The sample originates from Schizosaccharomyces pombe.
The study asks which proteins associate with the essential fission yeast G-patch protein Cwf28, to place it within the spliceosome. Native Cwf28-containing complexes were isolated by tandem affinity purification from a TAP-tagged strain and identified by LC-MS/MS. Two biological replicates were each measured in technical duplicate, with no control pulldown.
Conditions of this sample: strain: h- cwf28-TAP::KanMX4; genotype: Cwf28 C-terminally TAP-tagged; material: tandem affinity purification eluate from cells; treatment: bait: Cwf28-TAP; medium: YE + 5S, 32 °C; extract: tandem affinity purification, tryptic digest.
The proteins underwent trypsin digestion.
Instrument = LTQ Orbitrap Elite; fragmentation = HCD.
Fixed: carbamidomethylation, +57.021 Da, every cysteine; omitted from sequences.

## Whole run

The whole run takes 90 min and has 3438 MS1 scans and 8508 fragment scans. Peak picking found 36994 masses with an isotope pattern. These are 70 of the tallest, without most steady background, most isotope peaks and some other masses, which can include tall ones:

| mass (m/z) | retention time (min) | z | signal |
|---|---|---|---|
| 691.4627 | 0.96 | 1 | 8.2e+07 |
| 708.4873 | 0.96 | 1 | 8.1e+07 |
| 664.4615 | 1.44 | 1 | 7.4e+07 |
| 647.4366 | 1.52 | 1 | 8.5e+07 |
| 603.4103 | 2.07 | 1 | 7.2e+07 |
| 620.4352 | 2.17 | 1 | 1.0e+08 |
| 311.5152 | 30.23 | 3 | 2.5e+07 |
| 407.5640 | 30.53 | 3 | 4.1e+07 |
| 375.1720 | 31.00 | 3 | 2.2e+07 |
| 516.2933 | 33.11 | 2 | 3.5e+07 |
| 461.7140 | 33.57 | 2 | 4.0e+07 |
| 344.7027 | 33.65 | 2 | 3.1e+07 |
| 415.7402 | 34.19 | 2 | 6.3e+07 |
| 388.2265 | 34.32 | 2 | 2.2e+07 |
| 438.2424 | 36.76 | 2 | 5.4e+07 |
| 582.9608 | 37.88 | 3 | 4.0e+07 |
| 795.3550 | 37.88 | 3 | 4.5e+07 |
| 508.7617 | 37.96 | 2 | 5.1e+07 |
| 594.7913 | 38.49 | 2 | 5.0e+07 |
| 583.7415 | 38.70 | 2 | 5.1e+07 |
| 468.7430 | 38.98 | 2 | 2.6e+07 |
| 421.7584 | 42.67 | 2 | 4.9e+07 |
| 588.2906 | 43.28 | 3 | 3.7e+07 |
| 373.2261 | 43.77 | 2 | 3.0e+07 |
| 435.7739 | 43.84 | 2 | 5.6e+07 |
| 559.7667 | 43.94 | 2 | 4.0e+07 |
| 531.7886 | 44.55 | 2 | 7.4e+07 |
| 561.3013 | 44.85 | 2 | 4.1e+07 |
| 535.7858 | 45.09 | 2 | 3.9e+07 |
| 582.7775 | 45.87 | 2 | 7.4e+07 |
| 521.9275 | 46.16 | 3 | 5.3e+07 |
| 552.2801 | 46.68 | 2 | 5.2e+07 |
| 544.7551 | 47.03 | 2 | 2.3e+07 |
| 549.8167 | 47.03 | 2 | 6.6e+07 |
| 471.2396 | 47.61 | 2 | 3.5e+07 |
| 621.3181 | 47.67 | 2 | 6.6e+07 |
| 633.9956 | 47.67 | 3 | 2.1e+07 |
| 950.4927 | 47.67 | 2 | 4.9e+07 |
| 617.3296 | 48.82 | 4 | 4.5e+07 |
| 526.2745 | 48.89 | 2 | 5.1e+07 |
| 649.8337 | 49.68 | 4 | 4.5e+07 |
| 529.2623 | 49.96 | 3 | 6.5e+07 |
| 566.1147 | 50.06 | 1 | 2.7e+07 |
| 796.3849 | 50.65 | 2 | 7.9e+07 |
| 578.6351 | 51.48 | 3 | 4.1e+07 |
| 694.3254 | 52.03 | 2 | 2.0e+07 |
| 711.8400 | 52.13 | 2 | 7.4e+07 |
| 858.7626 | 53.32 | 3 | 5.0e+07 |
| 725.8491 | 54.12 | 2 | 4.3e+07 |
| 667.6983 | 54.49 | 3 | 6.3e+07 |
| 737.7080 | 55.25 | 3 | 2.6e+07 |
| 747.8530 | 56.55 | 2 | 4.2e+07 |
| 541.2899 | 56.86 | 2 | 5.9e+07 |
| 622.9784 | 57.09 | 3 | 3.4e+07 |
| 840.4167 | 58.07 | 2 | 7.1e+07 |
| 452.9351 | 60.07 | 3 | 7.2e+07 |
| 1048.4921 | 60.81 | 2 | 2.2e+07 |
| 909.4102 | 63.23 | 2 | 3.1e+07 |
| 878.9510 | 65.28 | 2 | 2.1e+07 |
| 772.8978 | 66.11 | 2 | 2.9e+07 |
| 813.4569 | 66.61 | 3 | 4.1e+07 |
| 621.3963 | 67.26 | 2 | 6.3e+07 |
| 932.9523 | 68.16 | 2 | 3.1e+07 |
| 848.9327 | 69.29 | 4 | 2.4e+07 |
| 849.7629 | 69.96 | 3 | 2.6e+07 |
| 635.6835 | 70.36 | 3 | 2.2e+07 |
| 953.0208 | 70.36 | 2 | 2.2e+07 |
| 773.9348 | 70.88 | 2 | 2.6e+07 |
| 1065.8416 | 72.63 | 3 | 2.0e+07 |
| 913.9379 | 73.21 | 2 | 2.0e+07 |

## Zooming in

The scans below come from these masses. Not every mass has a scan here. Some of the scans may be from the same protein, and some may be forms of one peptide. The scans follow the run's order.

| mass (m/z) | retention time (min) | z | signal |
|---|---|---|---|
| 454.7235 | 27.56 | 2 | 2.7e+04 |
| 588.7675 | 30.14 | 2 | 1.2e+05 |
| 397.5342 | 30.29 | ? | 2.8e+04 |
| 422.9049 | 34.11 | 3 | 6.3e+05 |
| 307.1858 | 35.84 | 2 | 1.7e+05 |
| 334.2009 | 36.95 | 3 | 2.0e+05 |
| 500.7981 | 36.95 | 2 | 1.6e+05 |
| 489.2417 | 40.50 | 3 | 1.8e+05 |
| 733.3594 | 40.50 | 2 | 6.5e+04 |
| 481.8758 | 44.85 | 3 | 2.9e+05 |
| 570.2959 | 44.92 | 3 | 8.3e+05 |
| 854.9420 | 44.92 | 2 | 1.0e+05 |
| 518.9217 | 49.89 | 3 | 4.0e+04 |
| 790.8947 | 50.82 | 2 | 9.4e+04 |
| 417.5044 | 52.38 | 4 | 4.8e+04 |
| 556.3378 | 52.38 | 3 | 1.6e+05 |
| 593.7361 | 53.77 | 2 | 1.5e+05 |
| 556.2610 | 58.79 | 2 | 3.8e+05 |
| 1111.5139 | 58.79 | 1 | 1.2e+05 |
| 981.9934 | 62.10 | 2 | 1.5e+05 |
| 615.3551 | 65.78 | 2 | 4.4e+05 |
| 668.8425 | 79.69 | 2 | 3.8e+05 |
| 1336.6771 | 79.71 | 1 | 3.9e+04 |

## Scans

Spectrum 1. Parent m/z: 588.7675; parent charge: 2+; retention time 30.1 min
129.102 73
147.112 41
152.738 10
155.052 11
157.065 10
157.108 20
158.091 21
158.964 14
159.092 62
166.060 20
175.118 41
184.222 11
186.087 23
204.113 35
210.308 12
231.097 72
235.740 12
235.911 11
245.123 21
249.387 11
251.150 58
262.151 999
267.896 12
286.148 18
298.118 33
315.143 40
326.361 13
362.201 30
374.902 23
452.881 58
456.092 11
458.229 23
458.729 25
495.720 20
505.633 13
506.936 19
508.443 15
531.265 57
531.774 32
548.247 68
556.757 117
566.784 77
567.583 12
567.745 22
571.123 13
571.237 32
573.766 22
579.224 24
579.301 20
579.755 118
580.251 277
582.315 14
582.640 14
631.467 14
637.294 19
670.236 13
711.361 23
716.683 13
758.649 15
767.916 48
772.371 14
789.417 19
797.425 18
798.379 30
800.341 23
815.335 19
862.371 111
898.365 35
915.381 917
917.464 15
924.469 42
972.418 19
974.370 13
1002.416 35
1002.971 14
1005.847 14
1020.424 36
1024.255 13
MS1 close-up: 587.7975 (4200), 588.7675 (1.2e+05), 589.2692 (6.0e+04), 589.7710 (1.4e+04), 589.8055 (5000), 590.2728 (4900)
Peptide matches: {"RESTYYDSR": "fairly high, 95%"}
Source protein: PWI domain-containing protein C825.05c (SPCC825.05c, Q9USH5)
Peak labels: y1 (175.118) | y2 (262.151) | y8 (1020.424) | b2 (286.148) | b5 (637.294) | b7 (915.381) | b8 (1002.416) | y1-H2O (157.108) | y1-NH3 (158.091) | y2-NH3 (245.123) | b7-NH3 (898.365) | precursor-H2O^2 (579.755) | precursor-NH3^2 (580.251)

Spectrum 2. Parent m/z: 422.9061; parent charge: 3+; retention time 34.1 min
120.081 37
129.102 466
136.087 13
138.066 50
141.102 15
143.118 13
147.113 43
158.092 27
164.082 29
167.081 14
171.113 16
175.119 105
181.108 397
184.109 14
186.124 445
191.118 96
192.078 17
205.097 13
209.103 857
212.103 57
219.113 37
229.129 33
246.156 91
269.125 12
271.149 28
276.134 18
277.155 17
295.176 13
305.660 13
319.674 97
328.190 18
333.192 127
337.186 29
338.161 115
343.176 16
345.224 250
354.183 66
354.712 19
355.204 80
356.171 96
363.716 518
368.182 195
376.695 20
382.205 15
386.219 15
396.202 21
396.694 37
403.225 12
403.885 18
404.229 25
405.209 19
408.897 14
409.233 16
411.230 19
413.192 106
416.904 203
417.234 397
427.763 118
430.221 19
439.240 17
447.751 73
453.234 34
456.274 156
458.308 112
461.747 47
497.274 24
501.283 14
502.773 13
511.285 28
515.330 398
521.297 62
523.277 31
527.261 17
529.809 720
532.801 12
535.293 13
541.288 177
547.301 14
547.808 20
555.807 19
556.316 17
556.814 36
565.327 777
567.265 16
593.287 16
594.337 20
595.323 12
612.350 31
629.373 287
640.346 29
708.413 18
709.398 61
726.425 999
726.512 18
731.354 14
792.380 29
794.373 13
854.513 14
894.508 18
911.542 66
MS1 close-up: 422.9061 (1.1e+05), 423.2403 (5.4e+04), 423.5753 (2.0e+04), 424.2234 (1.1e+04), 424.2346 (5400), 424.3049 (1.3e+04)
Peptide matches: {"HAFGKPNGLVAR": "high, 99%"}
Source protein: Large ribosomal subunit protein uL16A (rpl1001, Q09127) (or a close relative)
Peak labels: y1 (175.119) | y2 (246.156) | y3 (345.224) | y4 (458.308) | y5 (515.330) | y6 (629.373) | y7 (726.425) | y7^2 (363.716) | y8 (854.513) | y8^2 (427.763) | y9 (911.542) | y9^2 (456.274) | y10^2 (529.809) | y11^2 (565.327) | b2 (209.103) | b3 (356.171) | b4 (413.192) | b5 (541.288) | b5^2 (271.149) | b6^2 (319.674) | b7^2 (376.695) | b8^2 (405.209) | b9^2 (461.747) | b10^2 (511.285) | y1-NH3 (158.092) | y2-NH3 (229.129) | y6-NH3 (612.350) | y7-NH3 (709.398) | y7-NH3^2 (355.204) | y9-NH3 (894.508) | y10-NH3^2 (521.297) | y11-NH3^2 (556.814) | b3-H2O (338.161) | b5-H2O (523.277) | b7-NH3^2 (368.182) | b8-NH3 (792.380) | b8-H2O^2 (396.202) | b8-NH3^2 (396.694) | b9-NH3^2 (453.234) | b10-NH3^2 (502.773) | a2 (181.108) | precursor-H2O^3 (416.904) | precursor-NH3^3 (417.234) | int GL-CO (143.118) | int GL (171.113) | int PN-CO (184.109) | int GK (186.124) | int AF-CO (191.118) | int FG (205.097) | int PN (212.103) | int AF (219.113) | int PNG (269.125) | int AFG (276.134) | int FGK (333.192) | int AFGK (404.229) | imm F (120.081)

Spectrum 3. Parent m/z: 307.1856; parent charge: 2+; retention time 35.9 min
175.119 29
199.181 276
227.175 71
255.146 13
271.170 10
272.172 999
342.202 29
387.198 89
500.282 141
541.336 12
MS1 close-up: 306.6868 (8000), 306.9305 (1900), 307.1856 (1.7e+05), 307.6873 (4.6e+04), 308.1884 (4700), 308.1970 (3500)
Peptide matches: unidentified

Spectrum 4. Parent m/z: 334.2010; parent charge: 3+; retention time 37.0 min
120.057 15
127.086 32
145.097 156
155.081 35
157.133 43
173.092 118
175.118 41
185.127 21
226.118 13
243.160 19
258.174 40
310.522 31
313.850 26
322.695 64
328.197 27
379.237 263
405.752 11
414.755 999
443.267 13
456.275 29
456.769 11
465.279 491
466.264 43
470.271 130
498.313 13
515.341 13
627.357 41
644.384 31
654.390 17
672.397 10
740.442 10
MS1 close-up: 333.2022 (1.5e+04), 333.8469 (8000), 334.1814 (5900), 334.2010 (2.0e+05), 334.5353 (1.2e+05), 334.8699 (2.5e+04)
Peptide matches: {"ATAIEALRR": "high, 99%"}
Source protein: Large ribosomal subunit protein uL16A (rpl1001, Q09127) (or a close relative)
Peak labels: y1 (175.118) | y4 (515.341) | y4^2 (258.174) | y5 (644.384) | y5^2 (322.695) | y6^2 (379.237) | y7^2 (414.755) | y8^2 (465.279) | y8^3 (310.522) | b2 (173.092) | y4-NH3 (498.313) | y5-NH3 (627.357) | y6-NH3 (740.442) | y7-H2O^2 (405.752) | y8-H2O^2 (456.275) | y8-NH3^2 (456.769) | b2-H2O (155.081) | b3-H2O (226.118) | a2 (145.097) | precursor-H2O^3 (328.197) | int AI-CO (157.133) | int AI (185.127) | int EALR (470.271)

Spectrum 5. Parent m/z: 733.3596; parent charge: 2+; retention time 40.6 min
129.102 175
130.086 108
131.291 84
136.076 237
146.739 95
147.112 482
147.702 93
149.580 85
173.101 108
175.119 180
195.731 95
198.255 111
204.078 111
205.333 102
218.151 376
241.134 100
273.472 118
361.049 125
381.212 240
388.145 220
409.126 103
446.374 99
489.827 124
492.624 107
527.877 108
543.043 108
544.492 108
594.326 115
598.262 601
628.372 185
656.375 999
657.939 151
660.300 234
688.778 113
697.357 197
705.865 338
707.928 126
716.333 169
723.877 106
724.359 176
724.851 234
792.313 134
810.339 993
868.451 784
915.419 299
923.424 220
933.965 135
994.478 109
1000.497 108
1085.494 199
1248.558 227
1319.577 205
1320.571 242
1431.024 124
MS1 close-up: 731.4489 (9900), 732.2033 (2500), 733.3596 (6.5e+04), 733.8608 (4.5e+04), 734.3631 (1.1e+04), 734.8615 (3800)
Peptide matches: {"SRGEIIPDGCYAK": "high, 99%"}
Source protein: Large ribosomal subunit protein uL16A (rpl1001, Q09127) (or a close relative)
Peak labels: y1 (147.112) | y2 (218.151) | y3 (381.212) | y5 (598.262) | y7 (810.339) | y8 (923.424) | b6 (656.375) | b8 (868.451) | b10 (1085.494) | b11 (1248.558) | b12 (1319.577) | b12^2 (660.300) | y1-H2O (129.102) | y1-NH3 (130.086) | a6 (628.372) | precursor-H2O^2 (724.359) | precursor-NH3^2 (724.851) | imm Y (136.076) | b12 iso1 (1320.571)

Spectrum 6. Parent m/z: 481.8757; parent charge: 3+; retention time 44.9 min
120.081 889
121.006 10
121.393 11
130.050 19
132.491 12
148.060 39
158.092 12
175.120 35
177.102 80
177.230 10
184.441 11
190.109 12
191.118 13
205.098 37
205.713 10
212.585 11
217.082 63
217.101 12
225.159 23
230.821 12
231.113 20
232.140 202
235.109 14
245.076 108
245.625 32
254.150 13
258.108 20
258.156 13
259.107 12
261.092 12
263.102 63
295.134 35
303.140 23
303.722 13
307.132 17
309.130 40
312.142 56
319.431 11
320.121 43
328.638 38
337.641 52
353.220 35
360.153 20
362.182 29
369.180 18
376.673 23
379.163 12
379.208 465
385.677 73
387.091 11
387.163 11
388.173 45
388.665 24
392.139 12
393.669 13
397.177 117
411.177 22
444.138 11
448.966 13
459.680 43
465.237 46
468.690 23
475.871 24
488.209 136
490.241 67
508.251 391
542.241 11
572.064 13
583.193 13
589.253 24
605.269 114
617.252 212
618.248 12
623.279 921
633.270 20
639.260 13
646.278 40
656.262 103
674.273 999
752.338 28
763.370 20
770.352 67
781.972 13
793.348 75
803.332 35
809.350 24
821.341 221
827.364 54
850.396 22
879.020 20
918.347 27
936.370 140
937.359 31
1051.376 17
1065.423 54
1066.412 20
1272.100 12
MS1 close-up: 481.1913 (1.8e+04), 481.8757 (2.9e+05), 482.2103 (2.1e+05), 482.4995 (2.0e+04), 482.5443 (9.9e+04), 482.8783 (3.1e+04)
Peptide matches: {"TRDDEGFDEFGR": "high, 99%"}
Source protein: PWI domain-containing protein C825.05c (SPCC825.05c, Q9USH5)
Peak labels: y1 (175.120) | y2 (232.140) | y3 (379.208) | y3^2 (190.109) | y4 (508.251) | y5 (623.279) | y5^2 (312.142) | y6 (770.352) | y6^2 (385.677) | y7 (827.364) | b2 (258.156) | b4 (488.209) | b5 (617.252) | b5^2 (309.130) | b6 (674.273) | b6^2 (337.641) | b7 (821.341) | b7^2 (411.177) | b8 (936.370) | b8^2 (468.690) | y1-NH3 (158.092) | y3-NH3 (362.182) | y4-H2O (490.241) | y4-H2O^2 (245.625) | y5-H2O (605.269) | y5-H2O^2 (303.140) | y6-H2O (752.338) | y6-H2O^2 (376.673) | y7-H2O (809.350) | b6-H2O (656.262) | b6-H2O^2 (328.638) | b7-H2O (803.332) | b8-H2O^2 (459.680) | a5 (589.253) | a6 (646.278) | a7 (793.348) | precursor-H2O^3 (475.871) | int GF-CO (177.102) | int GF (205.098) | int DE-CO (217.082) | int FD-CO (235.109) | int DE (245.076) | int FD (263.102) | int GFD (320.121) | int RDD (387.163) | imm F (120.081)

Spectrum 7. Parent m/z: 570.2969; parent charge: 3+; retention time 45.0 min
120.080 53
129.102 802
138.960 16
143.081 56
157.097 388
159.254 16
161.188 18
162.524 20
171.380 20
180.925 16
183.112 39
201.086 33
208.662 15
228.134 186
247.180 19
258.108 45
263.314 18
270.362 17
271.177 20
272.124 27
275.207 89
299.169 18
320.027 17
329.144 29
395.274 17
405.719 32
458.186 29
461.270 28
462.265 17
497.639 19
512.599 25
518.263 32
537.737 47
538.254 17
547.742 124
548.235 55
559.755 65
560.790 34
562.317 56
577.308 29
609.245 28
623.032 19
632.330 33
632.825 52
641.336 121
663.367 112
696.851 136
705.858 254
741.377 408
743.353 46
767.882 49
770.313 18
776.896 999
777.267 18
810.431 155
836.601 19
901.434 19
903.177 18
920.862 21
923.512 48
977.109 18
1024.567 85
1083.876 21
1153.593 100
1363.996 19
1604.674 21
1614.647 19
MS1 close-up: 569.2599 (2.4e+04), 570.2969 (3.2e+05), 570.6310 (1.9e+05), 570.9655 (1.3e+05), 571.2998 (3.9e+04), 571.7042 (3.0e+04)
Peptide matches: {"GVAAEQETLFTTADKK": "high, 99%"}
Source protein: PWI domain-containing protein C825.05c (SPCC825.05c, Q9USH5)
Peak labels: y2 (275.207) | y4 (461.270) | y5 (562.317) | y6 (663.367) | y7 (810.431) | y7^2 (405.719) | y8 (923.512) | y8^2 (462.265) | y9 (1024.567) | y10 (1153.593) | y10^2 (577.308) | y11^2 (641.336) | y12^2 (705.858) | y13^2 (741.377) | y14^2 (776.896) | y14^3 (518.263) | b2 (157.097) | b3 (228.134) | b4 (299.169) | y11-H2O^2 (632.330) | y11-NH3^2 (632.825) | y12-H2O^2 (696.851) | y14-H2O^2 (767.882) | b6-H2O (538.254) | a2 (129.102) | a4 (271.177) | int AA (143.081) | int AE (201.086) | int EQ (258.108) | int AAE (272.124) | int AEQ (329.144) | int AEQE (458.186) | imm F (120.080)

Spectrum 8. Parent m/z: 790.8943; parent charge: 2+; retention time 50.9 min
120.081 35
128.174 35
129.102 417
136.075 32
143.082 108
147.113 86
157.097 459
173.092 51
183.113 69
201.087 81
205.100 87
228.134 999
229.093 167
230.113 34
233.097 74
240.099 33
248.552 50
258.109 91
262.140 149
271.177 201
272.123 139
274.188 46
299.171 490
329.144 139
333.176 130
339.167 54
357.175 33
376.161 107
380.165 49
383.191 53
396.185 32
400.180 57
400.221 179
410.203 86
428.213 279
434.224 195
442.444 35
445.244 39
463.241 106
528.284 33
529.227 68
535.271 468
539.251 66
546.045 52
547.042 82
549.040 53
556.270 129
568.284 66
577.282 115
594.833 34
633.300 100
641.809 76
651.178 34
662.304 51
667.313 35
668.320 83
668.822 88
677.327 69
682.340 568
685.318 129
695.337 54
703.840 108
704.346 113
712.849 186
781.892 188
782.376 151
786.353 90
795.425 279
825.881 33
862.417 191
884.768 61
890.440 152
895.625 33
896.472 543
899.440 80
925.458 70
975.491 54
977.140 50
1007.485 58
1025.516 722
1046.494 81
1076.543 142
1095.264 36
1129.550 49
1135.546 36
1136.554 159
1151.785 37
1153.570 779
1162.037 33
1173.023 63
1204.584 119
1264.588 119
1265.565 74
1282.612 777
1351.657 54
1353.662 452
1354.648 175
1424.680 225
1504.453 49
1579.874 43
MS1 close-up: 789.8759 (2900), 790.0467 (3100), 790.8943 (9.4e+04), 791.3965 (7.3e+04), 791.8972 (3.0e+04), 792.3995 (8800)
Against scan 7, the neutral mass is about 128.09 Da lighter. Recurring here: scan 7's b2, b3 and b4. Shifted by that mass: that scan's y2 to 147.113 (y1 here), y4 to 333.176 (y3 here), y5 to 434.224 (y4 here), y6 to 535.271 (y5 here), y7 to 682.340 (y6 here).
Peptide matches: {"GVAAEQETLFTTADK": "high, 99%"}
Source protein: PWI domain-containing protein C825.05c (SPCC825.05c, Q9USH5)
Peak labels: y1 (147.113) | y2 (262.140) | y3 (333.176) | y4 (434.224) | y5 (535.271) | y6 (682.340) | y7 (795.425) | y8 (896.472) | y9 (1025.516) | y10 (1153.570) | y11 (1282.612) | y11^2 (641.809) | y12 (1353.662) | y12^2 (677.327) | y13 (1424.680) | y13^2 (712.849) | b2 (157.097) | b3 (228.134) | b4 (299.171) | b5 (428.213) | b6 (556.270) | b7 (685.318) | b9 (899.440) | y10-NH3 (1136.554) | y10-H2O^2 (568.284) | y11-NH3^2 (633.300) | y12-H2O^2 (668.320) | y12-NH3^2 (668.822) | y13-H2O^2 (703.840) | b5-H2O (410.203) | b6-NH3 (539.251) | b11-H2O (1129.550) | a2 (129.102) | a4 (271.177) | a5 (400.221) | precursor-H2O^2 (781.892) | precursor-NH3^2 (782.376) | int AA (143.082) | int TA (173.092) | int AE (201.087) | int EQ-CO (230.113) | int EQ-H2O (240.099) | int EQ (258.109) | int AAE (272.123) | int AEQ (329.144) | int AAEQ (400.180) | imm F (120.081) | y13-H2O^2 iso1 (704.346)

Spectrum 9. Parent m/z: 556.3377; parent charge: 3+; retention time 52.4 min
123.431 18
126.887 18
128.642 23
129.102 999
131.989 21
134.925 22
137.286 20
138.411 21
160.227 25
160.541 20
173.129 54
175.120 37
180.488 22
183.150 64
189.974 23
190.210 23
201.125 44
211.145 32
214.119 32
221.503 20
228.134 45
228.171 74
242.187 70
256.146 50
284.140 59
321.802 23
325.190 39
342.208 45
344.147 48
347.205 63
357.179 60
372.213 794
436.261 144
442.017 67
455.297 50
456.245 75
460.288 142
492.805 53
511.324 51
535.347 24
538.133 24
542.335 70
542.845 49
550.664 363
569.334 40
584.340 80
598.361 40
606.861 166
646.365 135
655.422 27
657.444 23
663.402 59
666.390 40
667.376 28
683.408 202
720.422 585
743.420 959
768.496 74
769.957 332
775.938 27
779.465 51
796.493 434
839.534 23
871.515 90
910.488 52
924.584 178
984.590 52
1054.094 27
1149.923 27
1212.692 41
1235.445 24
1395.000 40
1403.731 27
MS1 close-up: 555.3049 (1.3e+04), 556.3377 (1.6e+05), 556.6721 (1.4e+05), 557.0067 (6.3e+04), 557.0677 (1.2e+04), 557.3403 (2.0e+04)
Peptide matches: {"KVNIEVLKPWIATR": "high, 99%"}
Source protein: PWI domain-containing protein C825.05c (SPCC825.05c, Q9USH5)
Peak labels: y1 (175.120) | y3 (347.205) | y4 (460.288) | y5 (646.365) | y6 (743.420) | y6^2 (372.213) | y7 (871.515) | y7^2 (436.261) | y8 (984.590) | y8^2 (492.805) | y9^2 (542.335) | y10^2 (606.861) | y11^2 (663.402) | y12^2 (720.422) | y13^2 (769.957) | b2 (228.171) | b3 (342.208) | b4 (455.297) | b5 (584.340) | b6 (683.408) | b7 (796.493) | b8 (924.584) | b9^2 (511.324) | b2-NH3 (211.145) | b3-NH3 (325.190) | b6-NH3 (666.390) | b7-NH3 (779.465) | a7 (768.496) | precursor-NH3^3 (550.664) | int VN (214.119) | int NI (228.134) | int LK (242.187) | int PW-CO (256.146) | int PW (284.140) | int NIE (357.179) | int VNIE (456.245)

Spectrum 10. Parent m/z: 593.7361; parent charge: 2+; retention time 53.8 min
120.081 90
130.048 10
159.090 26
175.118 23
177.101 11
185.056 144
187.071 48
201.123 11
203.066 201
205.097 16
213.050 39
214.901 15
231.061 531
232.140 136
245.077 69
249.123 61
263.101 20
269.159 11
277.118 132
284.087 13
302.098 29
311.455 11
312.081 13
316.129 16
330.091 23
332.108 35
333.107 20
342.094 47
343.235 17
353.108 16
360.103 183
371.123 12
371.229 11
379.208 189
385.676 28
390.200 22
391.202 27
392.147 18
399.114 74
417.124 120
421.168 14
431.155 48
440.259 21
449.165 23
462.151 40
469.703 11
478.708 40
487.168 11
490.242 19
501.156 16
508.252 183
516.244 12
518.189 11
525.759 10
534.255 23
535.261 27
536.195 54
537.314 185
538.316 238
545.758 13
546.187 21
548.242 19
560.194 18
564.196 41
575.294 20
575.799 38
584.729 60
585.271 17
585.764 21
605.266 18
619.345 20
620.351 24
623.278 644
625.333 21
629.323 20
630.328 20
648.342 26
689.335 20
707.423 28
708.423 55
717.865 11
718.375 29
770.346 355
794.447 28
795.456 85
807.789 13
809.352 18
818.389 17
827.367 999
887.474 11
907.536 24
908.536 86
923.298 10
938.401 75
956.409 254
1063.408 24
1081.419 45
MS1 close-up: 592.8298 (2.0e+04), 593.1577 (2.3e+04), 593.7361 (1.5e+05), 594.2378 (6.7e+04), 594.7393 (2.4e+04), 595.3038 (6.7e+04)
Relative to scan 6, this peptide measures about 257.15 Da lighter. The peaks in common include that scan's y1, y2, y3, y4, y5, y6, y6^2 and y7. Shifted by that mass: that scan's b4 to 231.061 (b2 here), b5 to 360.103 (b3 here), b6 to 417.124 (b4 here), b7 to 564.196 (b5 here).
Peptide matches: {"DDEGFDEFGR": "high, 99%"}
Source protein: PWI domain-containing protein C825.05c (SPCC825.05c, Q9USH5)
Peak labels: y1 (175.118) | y2 (232.140) | y3 (379.208) | y4 (508.252) | y5 (623.278) | y6 (770.346) | y6^2 (385.676) | y7 (827.367) | y8 (956.409) | y8^2 (478.708) | b2 (231.061) | b3 (360.103) | b4 (417.124) | b5 (564.196) | y4-H2O (490.242) | y5-H2O (605.266) | y7-H2O (809.352) | y8-H2O (938.401) | y8-H2O^2 (469.703) | b2-H2O (213.050) | b3-H2O (342.094) | b4-H2O (399.114) | b5-H2O (546.187) | a2 (203.066) | a3 (332.108) | a5 (536.195) | precursor-H2O^2 (584.729) | int GF-CO (177.101) | int EG (187.071) | int GF (205.097) | int DE (245.077) | int EF-CO (249.123) | int FD (263.101) | int EF (277.118) | int DEG-H2O (284.087) | int DEG (302.098) | int FDE (392.147) | int DEGF (449.165) | imm F (120.081)

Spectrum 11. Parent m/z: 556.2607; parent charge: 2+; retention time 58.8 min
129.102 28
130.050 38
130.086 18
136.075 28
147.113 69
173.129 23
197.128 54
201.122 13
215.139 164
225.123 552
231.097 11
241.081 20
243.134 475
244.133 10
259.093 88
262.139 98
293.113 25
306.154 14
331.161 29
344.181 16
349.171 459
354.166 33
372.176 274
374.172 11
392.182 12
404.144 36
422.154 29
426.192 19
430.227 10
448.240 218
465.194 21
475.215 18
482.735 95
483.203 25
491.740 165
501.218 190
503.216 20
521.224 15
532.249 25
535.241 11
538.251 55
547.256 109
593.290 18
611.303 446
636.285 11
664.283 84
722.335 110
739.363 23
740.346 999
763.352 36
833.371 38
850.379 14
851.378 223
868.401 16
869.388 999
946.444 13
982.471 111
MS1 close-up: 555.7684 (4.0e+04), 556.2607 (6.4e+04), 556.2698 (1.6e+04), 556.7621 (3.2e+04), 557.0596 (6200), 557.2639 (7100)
Peptide matches: {"TLMVACSSDK": "fairly high, 90%"}
Source protein: ATP synthase subunit gamma, mitochondrial (atp3, O74754)
Peak labels: y1 (147.113) | y2 (262.139) | y3 (349.171) | b2 (215.139) | b7 (763.352) | b8 (850.379) | y1-H2O (129.102) | y1-NH3 (130.086) | y3-H2O (331.161) | b2-H2O (197.128) | precursor-H2O^2 (547.256)

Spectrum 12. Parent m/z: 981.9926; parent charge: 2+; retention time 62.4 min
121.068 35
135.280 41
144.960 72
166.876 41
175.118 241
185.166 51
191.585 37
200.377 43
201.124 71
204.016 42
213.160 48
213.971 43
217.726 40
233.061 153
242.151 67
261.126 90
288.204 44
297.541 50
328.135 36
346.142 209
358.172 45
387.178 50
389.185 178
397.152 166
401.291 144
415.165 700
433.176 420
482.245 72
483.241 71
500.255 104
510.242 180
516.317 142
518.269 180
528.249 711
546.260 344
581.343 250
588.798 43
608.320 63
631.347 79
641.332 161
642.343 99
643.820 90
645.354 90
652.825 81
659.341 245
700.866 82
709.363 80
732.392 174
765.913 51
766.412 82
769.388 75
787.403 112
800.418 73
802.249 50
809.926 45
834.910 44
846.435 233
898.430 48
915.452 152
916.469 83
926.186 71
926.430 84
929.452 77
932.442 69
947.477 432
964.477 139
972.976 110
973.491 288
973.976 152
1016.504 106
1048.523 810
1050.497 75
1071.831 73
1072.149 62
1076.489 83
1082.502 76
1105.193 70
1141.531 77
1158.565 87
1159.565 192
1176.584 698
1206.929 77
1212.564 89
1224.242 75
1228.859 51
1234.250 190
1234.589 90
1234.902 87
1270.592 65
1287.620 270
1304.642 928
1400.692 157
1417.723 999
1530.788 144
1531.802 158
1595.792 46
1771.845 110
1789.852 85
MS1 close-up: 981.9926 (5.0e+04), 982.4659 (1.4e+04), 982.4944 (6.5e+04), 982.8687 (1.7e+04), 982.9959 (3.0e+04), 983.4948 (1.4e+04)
Peptide matches: no peptide assigned

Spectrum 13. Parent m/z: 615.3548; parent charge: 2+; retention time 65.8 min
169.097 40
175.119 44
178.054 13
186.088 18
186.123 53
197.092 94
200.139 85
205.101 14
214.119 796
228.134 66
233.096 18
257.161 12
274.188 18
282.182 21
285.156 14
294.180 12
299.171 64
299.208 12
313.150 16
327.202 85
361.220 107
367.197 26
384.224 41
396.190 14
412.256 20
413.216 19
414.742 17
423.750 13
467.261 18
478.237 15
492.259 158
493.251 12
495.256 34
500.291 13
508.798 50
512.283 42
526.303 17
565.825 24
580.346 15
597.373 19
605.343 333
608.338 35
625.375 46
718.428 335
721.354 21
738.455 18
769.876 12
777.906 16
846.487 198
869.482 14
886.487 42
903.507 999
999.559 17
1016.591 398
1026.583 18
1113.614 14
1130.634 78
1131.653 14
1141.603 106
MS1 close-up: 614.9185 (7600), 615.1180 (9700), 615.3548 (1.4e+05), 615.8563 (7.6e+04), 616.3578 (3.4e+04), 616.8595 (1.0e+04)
Peptide matches: {"VNIGQILMSVR": "high, 99%"}
Source protein: Large ribosomal subunit protein uL16A (rpl1001, Q09127)
Peak labels: y1 (175.119) | y2 (274.188) | y3 (361.220) | y4 (492.259) | y5 (605.343) | y6 (718.428) | y7 (846.487) | y7^2 (423.750) | y8 (903.507) | y9 (1016.591) | y9^2 (508.798) | y10 (1130.634) | y10^2 (565.825) | b2 (214.119) | b3 (327.202) | b4 (384.224) | b5 (512.283) | b7 (738.455) | y2-NH3 (257.161) | y7-H2O^2 (414.742) | y8-NH3 (886.487) | y9-NH3 (999.559) | y9-NH3^2 (500.291) | y10-NH3 (1113.614) | b2-NH3 (197.092) | b4-NH3 (367.197) | b5-NH3 (495.256) | b6-NH3 (608.338) | a2 (186.123) | a3 (299.208) | int GQ (186.088) | int NI-CO (200.139) | int NI (228.134) | int NIG (285.156) | int IGQ (299.171) | int IGQI (412.256) | int NIGQ (413.216)

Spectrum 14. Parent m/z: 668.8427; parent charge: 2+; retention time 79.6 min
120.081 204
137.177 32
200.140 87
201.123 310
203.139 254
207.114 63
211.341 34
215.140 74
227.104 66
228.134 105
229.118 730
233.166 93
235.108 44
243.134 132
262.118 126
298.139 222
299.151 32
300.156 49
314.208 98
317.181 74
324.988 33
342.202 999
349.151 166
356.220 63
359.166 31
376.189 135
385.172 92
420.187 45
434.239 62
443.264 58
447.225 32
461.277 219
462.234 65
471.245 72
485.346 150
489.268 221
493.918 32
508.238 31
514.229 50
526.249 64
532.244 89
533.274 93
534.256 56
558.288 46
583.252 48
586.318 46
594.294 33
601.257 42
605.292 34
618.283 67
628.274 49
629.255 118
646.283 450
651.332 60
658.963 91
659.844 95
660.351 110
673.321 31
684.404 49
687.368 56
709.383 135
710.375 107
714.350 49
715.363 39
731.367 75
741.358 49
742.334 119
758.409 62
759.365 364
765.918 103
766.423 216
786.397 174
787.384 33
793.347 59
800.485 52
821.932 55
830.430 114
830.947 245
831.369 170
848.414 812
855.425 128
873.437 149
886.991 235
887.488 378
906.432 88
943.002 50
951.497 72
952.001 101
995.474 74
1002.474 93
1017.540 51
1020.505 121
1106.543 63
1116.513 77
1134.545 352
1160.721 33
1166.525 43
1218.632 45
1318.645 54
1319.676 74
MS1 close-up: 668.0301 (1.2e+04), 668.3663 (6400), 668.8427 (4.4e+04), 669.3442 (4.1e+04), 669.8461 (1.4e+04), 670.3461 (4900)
Peptide matches: {"LDLFPEASFNLA": "high, 99%"}
Source protein: Large ribosomal subunit protein uL16A (rpl1001, Q09127) (or a close relative)
Peak labels: y2 (203.139) | y3 (317.181) | y8 (848.414) | y9 (995.474) | b2 (229.118) | b3 (342.202) | b4 (489.268) | b5 (586.318) | b6 (715.363) | b7 (786.397) | b8 (873.437) | b9 (1020.505) | b10 (1134.545) | y3-NH3 (300.156) | y4-NH3 (447.225) | y5-H2O (533.274) | y5-NH3 (534.256) | y6-NH3 (605.292) | b8-H2O (855.425) | b9-H2O (1002.474) | a2 (201.123) | a3 (314.208) | a4 (461.277) | a6 (687.368) | a7 (758.409) | precursor-H2O^2 (659.844) | int NL-CO (200.140) | int SF-CO (207.114) | int PE (227.104) | int NL (228.134) | int SF (235.108) | int FN (262.118) | int PEA (298.139) | int SFN (349.151) | int DLF (376.189) | int PEAS (385.172) | int ASFN (420.187) | int SFNL (462.234) | int PEASFN (646.283) | imm F (120.081) | precursor-H2O^2 iso1 (660.351)

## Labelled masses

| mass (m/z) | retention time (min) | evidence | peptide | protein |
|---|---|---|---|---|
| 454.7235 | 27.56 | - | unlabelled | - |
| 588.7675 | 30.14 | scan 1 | RESTYYDSR | SPCC825.05c |
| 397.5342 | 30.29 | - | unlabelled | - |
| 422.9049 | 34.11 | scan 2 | HAFGKPNGLVAR | rpl1001 (or a close relative) |
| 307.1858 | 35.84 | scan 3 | unlabelled | - |
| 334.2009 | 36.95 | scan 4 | ATAIEALRR | rpl1001 (or a close relative) |
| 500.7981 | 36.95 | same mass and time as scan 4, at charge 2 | ATAIEALRR | rpl1001 (or a close relative) |
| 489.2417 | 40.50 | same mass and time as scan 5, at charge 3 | SRGEIIPDGCYAK | rpl1001 (or a close relative) |
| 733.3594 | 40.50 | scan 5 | SRGEIIPDGCYAK | rpl1001 (or a close relative) |
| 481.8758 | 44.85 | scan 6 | TRDDEGFDEFGR | SPCC825.05c |
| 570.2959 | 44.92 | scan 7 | GVAAEQETLFTTADKK | SPCC825.05c |
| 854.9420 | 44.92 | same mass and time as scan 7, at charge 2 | GVAAEQETLFTTADKK | SPCC825.05c |
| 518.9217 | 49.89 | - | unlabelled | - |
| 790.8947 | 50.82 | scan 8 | GVAAEQETLFTTADK | SPCC825.05c |
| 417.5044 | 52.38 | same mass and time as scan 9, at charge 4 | KVNIEVLKPWIATR | SPCC825.05c |
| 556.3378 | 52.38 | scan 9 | KVNIEVLKPWIATR | SPCC825.05c |
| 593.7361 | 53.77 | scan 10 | DDEGFDEFGR | SPCC825.05c |
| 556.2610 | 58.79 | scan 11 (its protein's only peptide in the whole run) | TLMVACSSDK | atp3 (rests on one peptide) |
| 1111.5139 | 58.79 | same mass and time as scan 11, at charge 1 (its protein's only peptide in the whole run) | TLMVACSSDK | atp3 (rests on one peptide) |
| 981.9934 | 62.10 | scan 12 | unlabelled | - |
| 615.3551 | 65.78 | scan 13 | VNIGQILMSVR | rpl1001 |
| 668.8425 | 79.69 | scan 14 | LDLFPEASFNLA | rpl1001 (or a close relative) |
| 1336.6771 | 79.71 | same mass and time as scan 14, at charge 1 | LDLFPEASFNLA | rpl1001 (or a close relative) |

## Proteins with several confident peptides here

- Scans 1, 6, 7, 8, 9 and 10: 6 peptides of PWI domain-containing protein C825.05c (SPCC825.05c, Q9USH5). These scans cover residues 7-22, 41-54, 170-178 and 254-265 of its 301 residues.
- Scans 2, 4, 5, 13 and 14: 5 peptides of Large ribosomal subunit protein uL16A (rpl1001, Q09127). These scans cover residues 117-139, 146-154, 186-198 and 210-221 of its 221 residues. 4 of the peptides could also come from a close relative.